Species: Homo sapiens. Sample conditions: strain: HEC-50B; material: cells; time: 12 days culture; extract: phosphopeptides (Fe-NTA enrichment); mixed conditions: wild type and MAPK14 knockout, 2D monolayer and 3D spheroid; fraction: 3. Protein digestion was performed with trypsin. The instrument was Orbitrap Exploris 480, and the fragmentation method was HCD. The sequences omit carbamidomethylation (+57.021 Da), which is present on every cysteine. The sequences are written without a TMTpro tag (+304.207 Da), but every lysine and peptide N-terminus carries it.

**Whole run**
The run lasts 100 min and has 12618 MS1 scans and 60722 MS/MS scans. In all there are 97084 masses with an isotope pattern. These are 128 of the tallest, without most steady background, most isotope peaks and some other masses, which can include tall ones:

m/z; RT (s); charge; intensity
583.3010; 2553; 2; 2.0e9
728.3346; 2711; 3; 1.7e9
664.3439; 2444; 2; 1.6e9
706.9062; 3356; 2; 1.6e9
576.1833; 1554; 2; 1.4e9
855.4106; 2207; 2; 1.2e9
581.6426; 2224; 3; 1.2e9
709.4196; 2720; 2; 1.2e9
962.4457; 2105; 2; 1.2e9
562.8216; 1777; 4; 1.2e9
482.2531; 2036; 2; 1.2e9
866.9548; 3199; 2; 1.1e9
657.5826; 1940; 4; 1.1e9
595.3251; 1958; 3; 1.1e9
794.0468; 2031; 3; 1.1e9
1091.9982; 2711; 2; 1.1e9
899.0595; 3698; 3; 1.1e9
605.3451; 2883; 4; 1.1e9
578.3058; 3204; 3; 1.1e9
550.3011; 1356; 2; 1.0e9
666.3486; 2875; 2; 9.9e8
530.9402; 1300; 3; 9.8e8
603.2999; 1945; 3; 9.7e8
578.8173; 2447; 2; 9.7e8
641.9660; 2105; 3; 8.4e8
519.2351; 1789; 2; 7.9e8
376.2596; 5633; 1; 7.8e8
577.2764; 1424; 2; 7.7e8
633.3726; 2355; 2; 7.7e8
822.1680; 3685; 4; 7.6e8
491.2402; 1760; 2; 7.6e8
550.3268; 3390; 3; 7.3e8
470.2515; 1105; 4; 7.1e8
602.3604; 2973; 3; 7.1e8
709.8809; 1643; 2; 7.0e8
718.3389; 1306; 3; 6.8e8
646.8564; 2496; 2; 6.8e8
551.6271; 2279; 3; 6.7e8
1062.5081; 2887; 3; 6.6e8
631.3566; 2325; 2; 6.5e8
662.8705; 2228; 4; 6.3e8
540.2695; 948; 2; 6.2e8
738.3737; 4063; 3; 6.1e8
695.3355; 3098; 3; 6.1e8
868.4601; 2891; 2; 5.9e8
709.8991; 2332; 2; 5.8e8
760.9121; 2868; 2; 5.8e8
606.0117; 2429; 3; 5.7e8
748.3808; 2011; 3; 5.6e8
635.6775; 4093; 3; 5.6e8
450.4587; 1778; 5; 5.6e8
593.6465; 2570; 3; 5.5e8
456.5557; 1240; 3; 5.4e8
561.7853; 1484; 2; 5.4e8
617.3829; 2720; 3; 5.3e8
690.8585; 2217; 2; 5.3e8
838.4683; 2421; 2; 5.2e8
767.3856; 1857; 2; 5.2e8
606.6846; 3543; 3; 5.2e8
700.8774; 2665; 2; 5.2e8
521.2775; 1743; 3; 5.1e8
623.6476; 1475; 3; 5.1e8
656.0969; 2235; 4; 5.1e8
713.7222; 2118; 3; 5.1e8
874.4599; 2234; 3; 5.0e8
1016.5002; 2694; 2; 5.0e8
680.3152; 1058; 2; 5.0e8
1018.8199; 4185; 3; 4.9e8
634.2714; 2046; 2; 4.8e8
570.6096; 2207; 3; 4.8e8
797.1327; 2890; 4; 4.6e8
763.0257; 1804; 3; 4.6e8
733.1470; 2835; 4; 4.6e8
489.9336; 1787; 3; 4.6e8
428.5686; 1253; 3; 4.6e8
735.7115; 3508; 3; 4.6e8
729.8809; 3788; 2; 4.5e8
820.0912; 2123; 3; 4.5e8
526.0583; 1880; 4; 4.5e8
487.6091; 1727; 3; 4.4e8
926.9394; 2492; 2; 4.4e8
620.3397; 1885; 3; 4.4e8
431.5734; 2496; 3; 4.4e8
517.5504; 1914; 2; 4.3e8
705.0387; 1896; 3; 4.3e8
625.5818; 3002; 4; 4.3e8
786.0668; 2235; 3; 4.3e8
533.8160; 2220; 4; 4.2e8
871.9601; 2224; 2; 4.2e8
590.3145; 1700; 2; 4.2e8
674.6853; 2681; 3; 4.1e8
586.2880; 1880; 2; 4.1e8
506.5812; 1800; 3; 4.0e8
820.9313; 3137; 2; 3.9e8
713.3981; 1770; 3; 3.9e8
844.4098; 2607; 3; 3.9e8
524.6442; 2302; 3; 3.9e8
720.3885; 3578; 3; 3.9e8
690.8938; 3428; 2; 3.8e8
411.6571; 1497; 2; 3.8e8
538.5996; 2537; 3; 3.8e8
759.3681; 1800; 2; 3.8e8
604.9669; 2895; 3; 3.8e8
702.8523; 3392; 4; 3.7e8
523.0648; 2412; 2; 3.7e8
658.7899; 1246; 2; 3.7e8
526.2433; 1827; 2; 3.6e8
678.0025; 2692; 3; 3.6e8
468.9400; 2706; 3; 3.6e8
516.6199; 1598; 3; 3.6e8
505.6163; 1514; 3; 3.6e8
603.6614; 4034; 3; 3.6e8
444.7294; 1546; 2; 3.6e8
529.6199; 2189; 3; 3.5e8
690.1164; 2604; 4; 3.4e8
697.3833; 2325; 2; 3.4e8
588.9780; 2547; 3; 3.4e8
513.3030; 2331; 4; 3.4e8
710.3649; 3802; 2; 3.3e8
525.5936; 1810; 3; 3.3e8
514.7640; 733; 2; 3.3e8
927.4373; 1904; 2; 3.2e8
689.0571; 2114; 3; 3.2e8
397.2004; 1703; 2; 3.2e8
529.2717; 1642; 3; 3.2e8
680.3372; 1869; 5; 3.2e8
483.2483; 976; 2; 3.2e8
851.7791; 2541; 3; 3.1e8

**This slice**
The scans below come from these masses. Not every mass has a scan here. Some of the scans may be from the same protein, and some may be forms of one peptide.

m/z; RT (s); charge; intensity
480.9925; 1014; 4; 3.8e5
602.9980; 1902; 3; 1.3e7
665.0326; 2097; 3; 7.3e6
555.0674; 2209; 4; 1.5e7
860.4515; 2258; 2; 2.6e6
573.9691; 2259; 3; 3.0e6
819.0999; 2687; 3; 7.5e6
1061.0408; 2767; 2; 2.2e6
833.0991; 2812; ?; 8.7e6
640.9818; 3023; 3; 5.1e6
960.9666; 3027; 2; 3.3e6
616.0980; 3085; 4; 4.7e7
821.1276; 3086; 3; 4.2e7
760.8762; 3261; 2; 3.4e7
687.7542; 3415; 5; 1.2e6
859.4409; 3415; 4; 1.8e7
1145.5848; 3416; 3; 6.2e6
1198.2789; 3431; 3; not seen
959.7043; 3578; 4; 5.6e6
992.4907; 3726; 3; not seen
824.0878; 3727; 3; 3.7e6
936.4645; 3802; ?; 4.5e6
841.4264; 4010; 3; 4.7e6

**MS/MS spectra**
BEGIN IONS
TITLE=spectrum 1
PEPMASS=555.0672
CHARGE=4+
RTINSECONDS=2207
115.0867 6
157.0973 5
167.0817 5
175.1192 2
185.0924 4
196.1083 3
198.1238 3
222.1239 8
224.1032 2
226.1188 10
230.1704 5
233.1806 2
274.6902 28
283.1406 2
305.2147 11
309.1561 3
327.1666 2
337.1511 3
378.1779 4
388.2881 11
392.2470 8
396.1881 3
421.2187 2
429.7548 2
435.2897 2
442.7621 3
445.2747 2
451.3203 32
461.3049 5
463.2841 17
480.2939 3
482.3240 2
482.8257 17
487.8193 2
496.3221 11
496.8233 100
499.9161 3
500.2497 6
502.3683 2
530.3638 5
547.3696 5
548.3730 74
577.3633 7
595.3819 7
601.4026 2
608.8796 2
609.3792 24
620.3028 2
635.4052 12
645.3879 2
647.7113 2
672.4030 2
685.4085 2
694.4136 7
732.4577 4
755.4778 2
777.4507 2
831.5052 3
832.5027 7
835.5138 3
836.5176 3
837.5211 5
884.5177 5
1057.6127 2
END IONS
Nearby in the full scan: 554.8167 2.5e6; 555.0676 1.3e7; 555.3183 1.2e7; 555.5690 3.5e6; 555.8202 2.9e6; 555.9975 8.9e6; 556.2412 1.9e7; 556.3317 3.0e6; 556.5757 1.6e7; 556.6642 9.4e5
Peak labels:
ion	m/z
PS-CO internal	157.10
PS-H2O internal	167.08
PS internal	185.09
PQ-CO internal	198.12
PQ internal	226.12
y2++	274.69
tag ion	305.21
PQT-H2O internal	309.16
PQT internal	327.17
b1	392.25
a2	435.29
b2-H2O	445.27
y1	451.32
b2	463.28
b4-H2O++	487.82
b4++	496.82
y2-H2O	530.36
y2	548.37
APK internal	601.40
b6++	609.38
y3	635.41
b8-H3PO4++	694.41
y4	732.46
PKPQ internal	755.48
Potential peptides:
1. SAPKPQTS[Phospho]PSPK 0.80
2. SAPKPQT[Phospho]SPSPK 0.15
The peaks do not settle the modification site.

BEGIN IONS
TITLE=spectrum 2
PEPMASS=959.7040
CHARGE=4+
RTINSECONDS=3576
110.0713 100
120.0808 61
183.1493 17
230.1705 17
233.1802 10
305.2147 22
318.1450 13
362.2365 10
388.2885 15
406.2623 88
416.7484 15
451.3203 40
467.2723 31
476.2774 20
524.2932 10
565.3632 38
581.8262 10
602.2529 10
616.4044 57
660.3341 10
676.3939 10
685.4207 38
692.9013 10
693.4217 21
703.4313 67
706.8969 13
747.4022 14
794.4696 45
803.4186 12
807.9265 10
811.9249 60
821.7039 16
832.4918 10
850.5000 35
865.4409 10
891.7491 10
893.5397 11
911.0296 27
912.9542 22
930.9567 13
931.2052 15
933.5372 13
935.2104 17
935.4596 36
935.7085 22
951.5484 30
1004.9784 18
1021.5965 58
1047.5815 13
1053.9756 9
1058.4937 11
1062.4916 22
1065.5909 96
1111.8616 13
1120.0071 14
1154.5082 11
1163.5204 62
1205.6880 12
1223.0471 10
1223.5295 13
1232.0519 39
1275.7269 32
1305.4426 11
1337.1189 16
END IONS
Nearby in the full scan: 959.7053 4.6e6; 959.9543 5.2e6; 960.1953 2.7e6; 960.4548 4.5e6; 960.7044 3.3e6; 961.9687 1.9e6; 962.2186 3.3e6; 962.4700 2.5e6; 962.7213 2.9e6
Peak labels:
ion	m/z
Imm-H	110.07
Imm-F	120.08
tag ion	305.21
b1	406.26
y1	451.32
y2	565.36
b3	616.40
PLSFTN internal	660.33
y3-NH3	676.39
b4-H2O	685.42
y3	693.42
b4	703.43
b10++	706.90
y11++	747.40
y4	794.47
y12-NH3++	803.42
b12++	807.93
y12++	811.92
b5-H2O	832.49
b5	850.50
b13++	865.44
y5	893.54
y14++	912.95
b6-H2O	933.54
precursor-H3PO4++++	935.21
precursor-H3PO4++++ isotope	935.46
precursor-H3PO4++++ 2nd isotope	935.71
b6	951.55
y16-H3PO4++	1004.98
y7	1021.60
b7-H2O	1047.58
y16++	1053.98
b17-H3PO4++	1058.49
y17-H3PO4++	1062.49
b7	1065.59
y18-H3PO4++	1120.01
y19-H3PO4++	1163.52
y20-H3PO4++	1232.05
b9	1275.73
y22-H3PO4++	1337.12
Potential peptides:
1. TPLSFTNPLHSDDS[Phospho]DSDERNSDGAVTQNK 0.90
2. TPLSFTNPLHSDDSDS[Phospho]DERNSDGAVTQNK 0.05
The peaks do not settle the modification site.

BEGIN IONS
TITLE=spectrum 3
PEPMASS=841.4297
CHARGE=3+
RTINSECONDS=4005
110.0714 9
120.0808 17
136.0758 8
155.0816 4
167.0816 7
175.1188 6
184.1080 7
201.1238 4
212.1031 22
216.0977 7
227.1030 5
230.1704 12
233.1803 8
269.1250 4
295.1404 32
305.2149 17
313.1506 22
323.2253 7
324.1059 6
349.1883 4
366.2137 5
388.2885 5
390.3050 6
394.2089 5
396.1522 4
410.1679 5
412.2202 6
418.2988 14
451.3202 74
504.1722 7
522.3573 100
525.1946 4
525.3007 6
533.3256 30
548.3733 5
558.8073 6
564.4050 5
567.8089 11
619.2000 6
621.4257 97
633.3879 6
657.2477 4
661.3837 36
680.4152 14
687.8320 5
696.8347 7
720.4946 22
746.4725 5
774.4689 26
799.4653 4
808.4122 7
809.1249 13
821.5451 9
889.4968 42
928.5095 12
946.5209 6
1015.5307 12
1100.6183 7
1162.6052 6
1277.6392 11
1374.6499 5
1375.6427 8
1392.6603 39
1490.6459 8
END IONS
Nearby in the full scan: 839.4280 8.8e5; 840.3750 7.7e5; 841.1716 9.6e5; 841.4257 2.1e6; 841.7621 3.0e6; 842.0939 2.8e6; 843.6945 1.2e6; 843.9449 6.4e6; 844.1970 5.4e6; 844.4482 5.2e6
Peak labels:
ion	m/z
Imm-F	120.08
PN-CO internal	184.11
TV internal	201.12
PN internal	212.10
NT internal	216.10
PNT-H2O internal	295.14
tag ion	305.21
PNT internal	313.15
a1	390.31
PNTV internal	412.22
b1	418.30
y1	451.32
y2	522.36
b2	533.33
y3	621.43
a3	633.39
b3	661.38
y4	720.49
a4	746.47
b4	774.47
y5	821.55
b5	889.50
b6-H2O	928.51
b6	946.52
b7-H3PO4	1015.53
b8-H3PO4	1162.61
b9-H3PO4	1277.64
b10-H3PO4	1392.66
b10	1490.65
Potential peptides:
1. LDQLDGS[Phospho]FDDPNTVVAK 0.99

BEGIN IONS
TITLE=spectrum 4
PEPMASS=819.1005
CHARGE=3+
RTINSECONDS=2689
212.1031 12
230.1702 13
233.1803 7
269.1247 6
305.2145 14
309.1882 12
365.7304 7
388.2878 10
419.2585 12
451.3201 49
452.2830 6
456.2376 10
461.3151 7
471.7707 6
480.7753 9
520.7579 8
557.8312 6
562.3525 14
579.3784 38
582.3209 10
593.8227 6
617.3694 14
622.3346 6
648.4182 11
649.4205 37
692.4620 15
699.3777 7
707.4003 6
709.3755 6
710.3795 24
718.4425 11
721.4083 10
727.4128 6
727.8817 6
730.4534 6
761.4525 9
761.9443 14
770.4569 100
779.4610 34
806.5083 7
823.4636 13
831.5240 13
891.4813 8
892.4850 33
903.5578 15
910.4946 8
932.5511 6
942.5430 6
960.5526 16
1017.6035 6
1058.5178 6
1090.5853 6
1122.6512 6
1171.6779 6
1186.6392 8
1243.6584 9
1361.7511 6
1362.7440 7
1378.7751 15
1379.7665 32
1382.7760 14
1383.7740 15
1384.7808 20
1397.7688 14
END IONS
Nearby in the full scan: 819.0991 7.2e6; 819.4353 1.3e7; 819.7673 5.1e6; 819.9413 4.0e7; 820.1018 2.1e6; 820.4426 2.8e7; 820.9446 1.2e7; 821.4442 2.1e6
Peak labels:
ion	m/z
GPG internal	212.10
GPN internal	269.12
tag ion	305.21
b3-H3PO4++	309.19
b4-H3PO4++	365.73
y1	451.32
y5++	452.28
b5-H2O++	456.24
b1	461.32
b6-H3PO4++	480.78
b6-H2O++	520.76
y8++	557.83
y2-NH3	562.35
y2	579.38
b8-H3PO4++	593.82
b3-H3PO4	617.37
b9-H3PO4++	622.33
y3	692.46
b12-H3PO4++	727.88
b4-H3PO4	730.45
y4	806.51
y5	903.56
y7	1017.60
b6	1058.52
y9	1171.68
b8-H3PO4	1186.64
b9-H3PO4	1243.66
y11-H2O	1379.77
y11	1397.77
Potential peptides:
1. RSS[Phospho]ITEPEGPGGPNIQK 0.55
2. RS[Phospho]SITEPEGPGGPNIQK 0.40
The peaks do not settle the modification site.

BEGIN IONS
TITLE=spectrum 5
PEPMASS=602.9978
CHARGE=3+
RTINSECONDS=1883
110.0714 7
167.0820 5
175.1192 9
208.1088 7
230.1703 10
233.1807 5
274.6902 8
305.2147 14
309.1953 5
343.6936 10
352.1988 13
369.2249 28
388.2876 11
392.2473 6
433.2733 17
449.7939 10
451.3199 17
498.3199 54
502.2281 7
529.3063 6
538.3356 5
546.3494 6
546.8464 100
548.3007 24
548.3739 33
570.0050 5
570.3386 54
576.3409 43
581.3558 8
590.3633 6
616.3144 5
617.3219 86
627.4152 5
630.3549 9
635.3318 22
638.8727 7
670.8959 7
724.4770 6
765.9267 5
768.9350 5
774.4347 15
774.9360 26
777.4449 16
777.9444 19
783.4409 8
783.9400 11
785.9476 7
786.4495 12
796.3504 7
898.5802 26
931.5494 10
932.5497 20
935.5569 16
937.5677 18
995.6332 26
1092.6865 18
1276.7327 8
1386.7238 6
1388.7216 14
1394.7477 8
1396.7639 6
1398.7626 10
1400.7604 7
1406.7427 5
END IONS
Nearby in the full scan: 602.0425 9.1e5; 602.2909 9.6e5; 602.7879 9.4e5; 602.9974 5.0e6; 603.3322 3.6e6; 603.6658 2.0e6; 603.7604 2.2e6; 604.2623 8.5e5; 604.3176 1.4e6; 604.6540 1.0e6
Peak labels:
ion	m/z
y1	175.12
tag ion	305.21
y3-NH3	352.20
y3	369.22
b1	433.27
y5++	449.79
y6++	498.32
y7-NH3++	538.34
y7++	546.85
b2	548.30
precursor-H3PO4+++	570.34
y8-H3PO4++	581.36
b3-H3PO4	617.32
PPK internal	627.42
y9-H3PO4++	638.87
b7-H3PO4++	670.90
y5	898.58
y6	995.63
y7	1092.69
y9-H3PO4	1276.73
Potential peptides:
1. QDS[Phospho]PPPKPPR 0.99

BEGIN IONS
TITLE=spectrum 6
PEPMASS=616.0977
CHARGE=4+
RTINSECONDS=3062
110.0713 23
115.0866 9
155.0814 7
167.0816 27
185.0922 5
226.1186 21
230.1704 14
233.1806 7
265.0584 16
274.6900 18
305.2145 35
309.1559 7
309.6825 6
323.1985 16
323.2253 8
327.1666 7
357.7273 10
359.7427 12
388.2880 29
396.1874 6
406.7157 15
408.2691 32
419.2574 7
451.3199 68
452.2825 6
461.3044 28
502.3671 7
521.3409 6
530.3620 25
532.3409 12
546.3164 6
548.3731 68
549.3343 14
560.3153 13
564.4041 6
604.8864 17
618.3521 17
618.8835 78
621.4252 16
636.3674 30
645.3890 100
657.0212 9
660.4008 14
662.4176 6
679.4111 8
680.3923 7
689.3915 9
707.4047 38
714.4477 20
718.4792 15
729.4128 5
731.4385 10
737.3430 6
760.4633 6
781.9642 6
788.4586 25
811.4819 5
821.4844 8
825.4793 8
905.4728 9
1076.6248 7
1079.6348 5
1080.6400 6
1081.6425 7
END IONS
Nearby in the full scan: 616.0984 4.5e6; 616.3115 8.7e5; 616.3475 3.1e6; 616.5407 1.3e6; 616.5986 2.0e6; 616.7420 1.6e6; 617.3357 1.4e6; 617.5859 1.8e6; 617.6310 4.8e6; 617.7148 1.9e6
Peak labels:
ion	m/z
y2++	274.69
tag ion	305.21
PQT-H2O internal	309.16
PQT internal	327.17
y4-H3PO4++	357.73
y4++	406.72
y1	451.32
a2	521.34
y2-H2O	530.36
y2	548.37
b2	549.33
b3-H2O	618.35
b6++	618.88
b3	636.37
a4	679.41
b4-H2O	689.39
b4	707.40
y4-H3PO4	714.45
b8++	731.44
b9++	781.96
b10++	825.48
Potential peptides:
1. PFSAPKPQTSPS[Phospho]PK 0.99

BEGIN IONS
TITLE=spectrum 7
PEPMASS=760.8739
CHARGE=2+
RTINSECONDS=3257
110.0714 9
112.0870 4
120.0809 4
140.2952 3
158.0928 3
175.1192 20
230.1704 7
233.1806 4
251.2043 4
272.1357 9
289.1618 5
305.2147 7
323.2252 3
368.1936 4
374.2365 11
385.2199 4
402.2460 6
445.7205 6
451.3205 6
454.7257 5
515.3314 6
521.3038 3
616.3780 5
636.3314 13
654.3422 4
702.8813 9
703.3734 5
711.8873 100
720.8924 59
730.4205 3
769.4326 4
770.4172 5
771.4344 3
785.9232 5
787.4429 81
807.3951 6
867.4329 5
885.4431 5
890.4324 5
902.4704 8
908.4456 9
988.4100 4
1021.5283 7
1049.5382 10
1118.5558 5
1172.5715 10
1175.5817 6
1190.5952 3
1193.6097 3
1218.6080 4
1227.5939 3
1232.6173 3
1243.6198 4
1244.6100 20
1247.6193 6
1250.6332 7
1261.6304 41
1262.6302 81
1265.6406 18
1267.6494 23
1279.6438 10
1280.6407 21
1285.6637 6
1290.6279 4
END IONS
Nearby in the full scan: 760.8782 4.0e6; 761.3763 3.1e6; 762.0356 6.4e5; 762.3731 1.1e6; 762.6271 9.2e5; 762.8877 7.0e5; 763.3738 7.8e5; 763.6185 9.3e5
Peak labels:
ion	m/z
Imm-R-NH3	112.09
Imm-F	120.08
y1-NH3	158.09
y1	175.12
y2-NH3	272.14
y2	289.16
tag ion	305.21
y3-NH3	385.22
y3	402.25
y4	515.33
b2-H3PO4	521.30
y5	616.38
b3-H3PO4	636.33
precursor-H3PO4++	711.89
y6	730.42
y7-H2O	769.43
y7-NH3	770.42
y7	787.44
b5-H3PO4	807.40
y8-NH3	885.44
y8	902.47
b6-H3PO4	908.45
b6-H2O	988.41
b7-H3PO4	1021.53
y9	1049.54
Potential peptides:
1. S[Phospho]FDGNTLLNR 0.99

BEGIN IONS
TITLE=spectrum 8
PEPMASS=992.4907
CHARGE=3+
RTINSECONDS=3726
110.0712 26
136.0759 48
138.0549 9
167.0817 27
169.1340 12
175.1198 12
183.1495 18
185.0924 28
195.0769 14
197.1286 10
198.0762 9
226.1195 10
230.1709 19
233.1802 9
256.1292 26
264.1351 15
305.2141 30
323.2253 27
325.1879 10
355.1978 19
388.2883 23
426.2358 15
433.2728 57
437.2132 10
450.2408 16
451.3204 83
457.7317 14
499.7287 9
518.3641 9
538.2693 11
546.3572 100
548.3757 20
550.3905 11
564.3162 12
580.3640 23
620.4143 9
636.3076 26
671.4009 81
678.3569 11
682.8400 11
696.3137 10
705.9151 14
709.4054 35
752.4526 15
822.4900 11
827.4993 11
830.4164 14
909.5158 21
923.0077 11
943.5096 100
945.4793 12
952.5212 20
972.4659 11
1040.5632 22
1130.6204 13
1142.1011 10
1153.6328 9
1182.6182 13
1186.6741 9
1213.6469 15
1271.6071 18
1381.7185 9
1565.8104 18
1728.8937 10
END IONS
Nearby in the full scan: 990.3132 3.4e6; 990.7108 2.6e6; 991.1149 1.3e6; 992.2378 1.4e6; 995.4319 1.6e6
Peak labels:
ion	m/z
Imm-Y	136.08
y1	175.12
tag ion	305.21
LGPG internal	325.19
b1	433.27
a2	518.36
b2	546.36
b5	827.50
y10-H3PO4	972.47
b8-H2O	1130.62
y12-H3PO4	1182.62
Potential peptides:
1. QLPPSYGTYPSPTPLGPGS[Phospho]TSSLER selected as M+2 0.25
2. QLPPSYGTYPSPTPLGPGSTS[Phospho]SLER selected as M+2 0.20
3. QLPPSYGTYPSPTPLGPGSTSS[Phospho]LER selected as M+2 0.15
4. QLPPSYGTYPSPTPLGPGST[Phospho]SSLER selected as M+2 0.10
The peaks do not settle the modification site.

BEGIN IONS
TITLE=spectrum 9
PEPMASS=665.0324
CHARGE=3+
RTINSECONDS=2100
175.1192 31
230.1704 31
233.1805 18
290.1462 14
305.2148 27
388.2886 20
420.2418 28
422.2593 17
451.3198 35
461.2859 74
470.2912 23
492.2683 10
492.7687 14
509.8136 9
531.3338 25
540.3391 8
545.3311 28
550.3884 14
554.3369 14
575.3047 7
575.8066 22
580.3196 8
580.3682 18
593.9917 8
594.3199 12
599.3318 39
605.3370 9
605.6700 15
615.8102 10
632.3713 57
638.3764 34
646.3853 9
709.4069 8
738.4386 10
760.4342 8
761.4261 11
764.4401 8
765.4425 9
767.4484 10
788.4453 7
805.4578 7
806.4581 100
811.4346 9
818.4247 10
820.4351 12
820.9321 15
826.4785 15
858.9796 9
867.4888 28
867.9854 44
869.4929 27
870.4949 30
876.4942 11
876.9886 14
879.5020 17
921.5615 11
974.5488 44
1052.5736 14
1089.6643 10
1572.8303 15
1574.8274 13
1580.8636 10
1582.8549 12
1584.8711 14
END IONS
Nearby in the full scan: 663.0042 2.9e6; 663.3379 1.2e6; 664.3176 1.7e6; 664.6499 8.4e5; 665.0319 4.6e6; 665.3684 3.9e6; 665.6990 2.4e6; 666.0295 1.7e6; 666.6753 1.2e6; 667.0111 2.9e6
Peak labels:
ion	m/z
tag ion	305.21
b1	420.24
y1	451.32
b3-H3PO4++	461.29
b4-H3PO4++	509.81
b5-H3PO4++	545.33
y2	580.37
b5++	594.32
precursor-H3PO4+++	632.37
y3	709.41
y8-H3PO4++	738.44
y4-H2O	788.45
y4	806.46
b3-H3PO4	921.56
y6	974.55
b5-H3PO4	1089.66
Potential peptides:
1. DKS[Phospho]PAPEEK 0.99

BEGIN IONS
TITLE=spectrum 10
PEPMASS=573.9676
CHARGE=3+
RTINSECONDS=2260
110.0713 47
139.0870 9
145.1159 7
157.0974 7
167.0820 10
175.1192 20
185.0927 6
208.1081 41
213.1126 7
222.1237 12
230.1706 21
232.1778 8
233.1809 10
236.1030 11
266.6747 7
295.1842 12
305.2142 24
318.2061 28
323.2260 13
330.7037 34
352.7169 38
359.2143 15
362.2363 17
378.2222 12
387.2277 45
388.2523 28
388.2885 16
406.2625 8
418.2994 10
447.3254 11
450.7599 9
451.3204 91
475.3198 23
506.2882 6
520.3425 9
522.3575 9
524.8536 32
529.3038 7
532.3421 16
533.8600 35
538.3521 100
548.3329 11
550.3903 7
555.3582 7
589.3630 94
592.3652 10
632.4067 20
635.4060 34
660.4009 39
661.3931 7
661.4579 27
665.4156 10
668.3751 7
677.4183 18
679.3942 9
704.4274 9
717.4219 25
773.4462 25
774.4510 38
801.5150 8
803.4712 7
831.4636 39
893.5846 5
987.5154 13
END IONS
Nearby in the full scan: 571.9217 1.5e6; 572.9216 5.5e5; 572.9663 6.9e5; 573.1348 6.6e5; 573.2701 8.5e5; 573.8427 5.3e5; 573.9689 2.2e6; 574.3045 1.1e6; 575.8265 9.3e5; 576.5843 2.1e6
Peak labels:
ion	m/z
PS-CO internal	157.10
PS-H2O internal	167.08
PS internal	185.09
tag ion	305.21
y3++	318.21
y4-H3PO4++	352.72
b1	362.24
a2	447.33
y1	451.32
b2	475.32
y2-H2O	520.34
b3	532.34
y2	538.35
b4	589.36
a5	632.41
y3	635.41
b5	660.40
y4-H3PO4	704.43
b6	717.42
b7	774.45
a8	803.47
b8	831.46
b10-H3PO4	987.52
Potential peptides:
1. GLGGAGGGSS[Phospho]PSK 0.95

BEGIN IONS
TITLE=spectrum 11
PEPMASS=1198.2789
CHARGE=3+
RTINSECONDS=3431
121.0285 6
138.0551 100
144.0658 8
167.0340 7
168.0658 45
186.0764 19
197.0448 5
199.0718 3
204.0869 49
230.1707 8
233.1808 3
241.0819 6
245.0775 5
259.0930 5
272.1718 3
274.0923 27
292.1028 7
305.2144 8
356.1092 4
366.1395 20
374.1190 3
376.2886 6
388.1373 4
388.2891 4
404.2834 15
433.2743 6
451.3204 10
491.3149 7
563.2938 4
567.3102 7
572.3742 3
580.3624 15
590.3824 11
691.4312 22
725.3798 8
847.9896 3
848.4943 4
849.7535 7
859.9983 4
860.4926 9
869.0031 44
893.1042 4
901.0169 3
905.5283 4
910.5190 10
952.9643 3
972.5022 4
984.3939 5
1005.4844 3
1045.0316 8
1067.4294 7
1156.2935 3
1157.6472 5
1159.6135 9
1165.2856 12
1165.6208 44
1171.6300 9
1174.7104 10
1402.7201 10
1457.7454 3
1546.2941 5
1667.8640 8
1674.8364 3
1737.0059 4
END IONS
Peak labels:
ion	m/z
tag ion	305.21
a1	376.29
b1	404.28
y1	451.32
b2	491.31
PPRPD internal	563.29
b3-H2O	572.37
y2	580.36
b3	590.38
b4	691.43
y12-H2O++	860.00
y12-NH3++	860.49
y12++	869.00
y5	905.53
y13-H3PO4++	910.52
precursor-H3PO4+++	1165.29
precursor-H3PO4+++ isotope	1165.62
y7	1174.71
b24-H3PO4++	1457.75
y12	1737.01
Potential peptides:
1. VSVTPPEESQNSDT[Phospho]PPRPDRLPLDEK selected as M+1 0.85

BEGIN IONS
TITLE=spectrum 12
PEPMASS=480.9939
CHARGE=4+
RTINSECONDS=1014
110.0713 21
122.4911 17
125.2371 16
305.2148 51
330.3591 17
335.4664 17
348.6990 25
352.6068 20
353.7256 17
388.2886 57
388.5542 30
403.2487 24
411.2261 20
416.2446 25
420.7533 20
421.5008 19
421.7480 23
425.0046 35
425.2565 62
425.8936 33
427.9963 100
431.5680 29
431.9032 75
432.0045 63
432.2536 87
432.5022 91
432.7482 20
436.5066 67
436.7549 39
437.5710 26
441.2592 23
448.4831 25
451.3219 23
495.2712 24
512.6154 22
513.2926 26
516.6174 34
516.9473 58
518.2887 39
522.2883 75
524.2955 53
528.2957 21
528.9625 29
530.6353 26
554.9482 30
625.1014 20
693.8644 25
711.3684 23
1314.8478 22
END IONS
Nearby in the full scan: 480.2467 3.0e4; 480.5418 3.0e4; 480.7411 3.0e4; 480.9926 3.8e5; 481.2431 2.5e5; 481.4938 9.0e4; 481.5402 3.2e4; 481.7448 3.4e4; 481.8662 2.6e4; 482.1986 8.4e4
Peak labels: no assignments
Potential peptides: unknown

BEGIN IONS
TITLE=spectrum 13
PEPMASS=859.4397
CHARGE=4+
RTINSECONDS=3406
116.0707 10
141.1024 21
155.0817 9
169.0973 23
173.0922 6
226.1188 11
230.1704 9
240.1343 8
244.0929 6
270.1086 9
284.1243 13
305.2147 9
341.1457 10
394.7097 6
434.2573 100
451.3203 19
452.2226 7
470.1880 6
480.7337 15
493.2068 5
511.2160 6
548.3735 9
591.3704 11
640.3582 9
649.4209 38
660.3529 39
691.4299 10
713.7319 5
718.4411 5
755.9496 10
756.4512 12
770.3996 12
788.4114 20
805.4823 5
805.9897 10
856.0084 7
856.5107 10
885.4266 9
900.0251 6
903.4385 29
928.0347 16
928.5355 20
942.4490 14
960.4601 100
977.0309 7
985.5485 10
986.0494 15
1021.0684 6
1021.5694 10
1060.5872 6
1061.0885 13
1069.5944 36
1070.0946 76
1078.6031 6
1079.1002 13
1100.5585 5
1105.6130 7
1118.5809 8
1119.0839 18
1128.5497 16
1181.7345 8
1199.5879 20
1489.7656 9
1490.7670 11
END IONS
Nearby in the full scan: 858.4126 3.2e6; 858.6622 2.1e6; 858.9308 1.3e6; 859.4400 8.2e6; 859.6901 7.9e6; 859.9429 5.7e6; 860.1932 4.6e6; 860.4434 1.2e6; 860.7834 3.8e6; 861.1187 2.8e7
Peak labels:
ion	m/z
PA-CO internal	141.10
GP internal	155.08
PA internal	169.10
GPA internal	226.12
PAA internal	240.13
QD internal	244.09
DGP internal	270.11
PAD internal	284.12
tag ion	305.21
DGPA internal	341.15
b1	434.26
y1	451.32
PEQD internal	470.19
y8-H3PO4++	591.37
y8++	640.36
y3	649.42
b3	660.35
y10-H3PO4++	691.43
y4-H3PO4	718.44
y11-H3PO4++	755.95
y11-H3PO4++ isotope	756.45
b4-H2O	770.40
b4	788.41
y12-H3PO4++	805.48
y12-H3PO4++ isotope	805.99
y13-H3PO4++	856.01
y13-H3PO4++ isotope	856.51
b5-H2O	885.43
b5	903.44
y15-H3PO4++	928.03
y15-H3PO4++ isotope	928.54
b6-H2O	942.45
b6	960.46
y15++	977.03
y16-H3PO4++	985.55
y16-H3PO4++ isotope	986.05
y17-H3PO4++	1021.07
y17-H3PO4++ isotope	1021.57
y18-H3PO4++	1069.59
y18-H3PO4++ isotope	1070.09
a8	1100.56
y18++	1118.58
y18++ isotope	1119.08
b8	1128.55
y8-H3PO4	1181.73
b9	1199.59
Potential peptides:
1. EPEQDGPAAPADGSTVESLPRPLS[Phospho]PTK 0.99

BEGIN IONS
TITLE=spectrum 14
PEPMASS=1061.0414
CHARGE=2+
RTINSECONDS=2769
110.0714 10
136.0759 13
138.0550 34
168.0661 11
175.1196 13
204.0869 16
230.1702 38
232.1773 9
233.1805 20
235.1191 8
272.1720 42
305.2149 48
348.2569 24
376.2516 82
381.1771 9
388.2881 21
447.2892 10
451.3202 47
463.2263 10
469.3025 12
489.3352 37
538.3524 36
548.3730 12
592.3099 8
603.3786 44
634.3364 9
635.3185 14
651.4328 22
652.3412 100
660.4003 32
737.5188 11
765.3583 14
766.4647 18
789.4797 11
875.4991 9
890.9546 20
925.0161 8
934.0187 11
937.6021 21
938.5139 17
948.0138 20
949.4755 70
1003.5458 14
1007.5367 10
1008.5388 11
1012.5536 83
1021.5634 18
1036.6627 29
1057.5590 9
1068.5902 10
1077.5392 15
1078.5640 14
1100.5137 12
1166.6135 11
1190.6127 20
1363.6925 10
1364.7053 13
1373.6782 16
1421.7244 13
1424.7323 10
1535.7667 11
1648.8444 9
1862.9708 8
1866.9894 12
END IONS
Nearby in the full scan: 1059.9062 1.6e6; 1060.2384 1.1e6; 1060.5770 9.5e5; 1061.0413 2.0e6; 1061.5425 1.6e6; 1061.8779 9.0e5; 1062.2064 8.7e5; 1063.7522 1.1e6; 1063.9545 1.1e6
Peak labels:
ion	m/z
tag ion	305.21
a1	348.26
b1	376.25
y1	451.32
b2	489.34
y2	538.35
b3	603.38
y3	651.43
b4	660.40
y4	766.46
y6	938.51
y7-H3PO4	1007.54
y7-H3PO4 isotope	1008.54
y8-H3PO4	1078.56
y11-H3PO4	1363.69
y11-H3PO4 isotope	1364.71
Potential peptides:
1. AINGPTSAS[Phospho]GDDISK 0.80
2. AINGPT[Phospho]SASGDDISK 0.10
3. AINGPTS[Phospho]ASGDDISK 0.05
The peaks do not settle the modification site.

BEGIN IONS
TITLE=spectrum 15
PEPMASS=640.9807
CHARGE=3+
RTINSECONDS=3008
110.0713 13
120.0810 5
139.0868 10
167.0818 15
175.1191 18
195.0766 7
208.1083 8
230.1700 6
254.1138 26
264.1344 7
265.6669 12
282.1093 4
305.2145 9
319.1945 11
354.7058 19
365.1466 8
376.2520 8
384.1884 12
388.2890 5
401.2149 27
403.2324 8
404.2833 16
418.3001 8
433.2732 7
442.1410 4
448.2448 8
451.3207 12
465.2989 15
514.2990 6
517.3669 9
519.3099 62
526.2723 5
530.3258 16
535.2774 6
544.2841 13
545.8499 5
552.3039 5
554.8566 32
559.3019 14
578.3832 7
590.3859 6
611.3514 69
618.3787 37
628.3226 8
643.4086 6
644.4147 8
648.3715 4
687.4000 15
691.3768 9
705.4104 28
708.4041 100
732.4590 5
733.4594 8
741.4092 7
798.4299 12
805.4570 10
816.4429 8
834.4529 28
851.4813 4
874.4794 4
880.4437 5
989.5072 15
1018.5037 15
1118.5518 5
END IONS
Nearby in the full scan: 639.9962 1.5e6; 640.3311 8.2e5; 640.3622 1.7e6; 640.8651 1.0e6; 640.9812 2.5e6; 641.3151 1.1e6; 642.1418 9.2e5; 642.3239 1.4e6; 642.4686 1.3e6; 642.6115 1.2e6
Peak labels:
ion	m/z
y1	175.12
tag ion	305.21
y6++	354.71
y3-NH3	384.19
y3	401.21
y7++	403.23
b1	404.28
y4	514.30
b2	519.31
a3	590.39
y5	611.35
b3	618.38
b4-H2O	687.40
y6-NH3	691.38
b4	705.41
y6	708.40
y7	805.46
b5-H2O	816.44
b5	834.45
y8-H3PO4	874.48
y9-H3PO4	989.51
b7-H3PO4	1018.50
y10-H3PO4	1118.55
Potential peptides:
1. VDVSEDS[Phospho]PPPLPER 0.99

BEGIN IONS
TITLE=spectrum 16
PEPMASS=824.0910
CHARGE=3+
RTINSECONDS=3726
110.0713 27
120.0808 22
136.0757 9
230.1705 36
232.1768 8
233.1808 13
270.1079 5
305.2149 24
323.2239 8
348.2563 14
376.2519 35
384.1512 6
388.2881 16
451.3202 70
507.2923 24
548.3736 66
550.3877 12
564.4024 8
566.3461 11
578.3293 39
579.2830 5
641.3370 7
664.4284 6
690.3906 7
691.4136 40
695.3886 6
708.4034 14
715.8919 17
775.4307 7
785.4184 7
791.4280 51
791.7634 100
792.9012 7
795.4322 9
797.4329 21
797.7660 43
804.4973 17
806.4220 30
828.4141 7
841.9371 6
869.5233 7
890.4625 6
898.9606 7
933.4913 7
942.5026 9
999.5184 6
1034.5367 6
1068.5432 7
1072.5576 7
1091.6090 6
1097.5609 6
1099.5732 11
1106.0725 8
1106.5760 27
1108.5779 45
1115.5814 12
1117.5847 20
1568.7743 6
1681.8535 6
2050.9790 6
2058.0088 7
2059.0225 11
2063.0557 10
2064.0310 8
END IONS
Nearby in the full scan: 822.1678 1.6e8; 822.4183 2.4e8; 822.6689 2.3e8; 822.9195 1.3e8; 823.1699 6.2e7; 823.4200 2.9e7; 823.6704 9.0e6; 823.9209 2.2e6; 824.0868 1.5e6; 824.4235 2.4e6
Peak labels:
ion	m/z
Imm-F	120.08
tag ion	305.21
a1	348.26
b1	376.25
y1	451.32
b2	507.29
y2	548.37
b3	578.33
y9-H3PO4++	641.34
y3-H2O	690.39
b4	691.41
y3	708.40
b12-H3PO4++	715.89
precursor-H3PO4+++	791.43
precursor-H3PO4+++ isotope	791.76
y4	795.43
b5	804.50
y15-H3PO4++	933.49
y5	942.50
y7-H3PO4	1068.54
b8	1091.61
y12-H3PO4	1568.77
y13-H3PO4	1681.85
Potential peptides:
1. AMAILGTEGRGS[Phospho]FSCPK 0.98

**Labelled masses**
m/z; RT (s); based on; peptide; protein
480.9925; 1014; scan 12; unknown; -
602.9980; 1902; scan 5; QDS[Phospho]PPPKPPR; PTPN12
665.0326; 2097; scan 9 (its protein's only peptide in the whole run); DKS[Phospho]PAPEEK; CDC42BPG (rests on one peptide)
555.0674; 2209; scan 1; SAPKPQTS[Phospho]PSPK (site uncertain); CAP1
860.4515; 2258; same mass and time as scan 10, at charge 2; GLGGAGGGSS[Phospho]PSK; SZT2
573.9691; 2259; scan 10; GLGGAGGGSS[Phospho]PSK; SZT2
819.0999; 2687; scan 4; RSS[Phospho]ITEPEGPGGPNIQK (site uncertain); PPP1R13B
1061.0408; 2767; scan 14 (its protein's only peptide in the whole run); AINGPTSAS[Phospho]GDDISK (site uncertain); FXR1 (rests on one peptide)
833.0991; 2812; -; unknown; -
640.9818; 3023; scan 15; VDVSEDS[Phospho]PPPLPER; PTPN12
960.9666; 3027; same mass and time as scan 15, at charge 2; VDVSEDS[Phospho]PPPLPER; PTPN12
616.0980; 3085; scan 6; PFSAPKPQTSPS[Phospho]PK; CAP1
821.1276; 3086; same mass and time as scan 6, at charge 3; PFSAPKPQTSPS[Phospho]PK; CAP1
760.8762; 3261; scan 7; S[Phospho]FDGNTLLNR; PTPN12
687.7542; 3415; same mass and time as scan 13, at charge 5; EPEQDGPAAPADGSTVESLPRPLS[Phospho]PTK; PPP1R13B
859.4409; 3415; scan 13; EPEQDGPAAPADGSTVESLPRPLS[Phospho]PTK; PPP1R13B
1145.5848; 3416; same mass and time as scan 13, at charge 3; EPEQDGPAAPADGSTVESLPRPLS[Phospho]PTK; PPP1R13B
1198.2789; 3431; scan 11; VSVTPPEESQNSDT[Phospho]PPRPDRLPLDEK selected as M+1; PTPN12
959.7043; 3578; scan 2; TPLSFTNPLHSDDS[Phospho]DSDERNSDGAVTQNK (site uncertain); PTPN12
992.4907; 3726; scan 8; QLPPSYGTYPSPTPLGPGS[Phospho]TSSLER selected as M+2 (only a guess); PPP1R13B, if the peptide is right
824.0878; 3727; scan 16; AMAILGTEGRGS[Phospho]FSCPK; SZT2
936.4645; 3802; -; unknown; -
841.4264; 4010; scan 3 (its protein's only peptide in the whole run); LDQLDGS[Phospho]FDDPNTVVAK; HOOK1 (rests on one peptide)

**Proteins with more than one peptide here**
- Scans 1 and 6: 2 peptides of Adenylyl cyclase-associated protein 1 (CAP1, Q01518). These scans cover residues 299-312 of its 475 residues.
- Scans 2, 5, 7, 11 and 15: 5 peptides of Tyrosine-protein phosphatase non-receptor type 12 (PTPN12, Q05209). These scans cover residues 330-339, 449-458, 506-531, 593-621 and 667-680 of its 780 residues.
- Scans 4 and 13: 2 peptides of Apoptosis-stimulating of p53 protein 1 (PPP1R13B, Q96KQ4). These scans cover residues 648-674 and 708-724 of its 1090 residues. Scan 8 may belong here too.
- Scans 10 and 16: 2 peptides of KICSTOR complex protein SZT2 (SZT2, Q5T011). These scans cover residues 710-722 and 2948-2964 of its 3432 residues.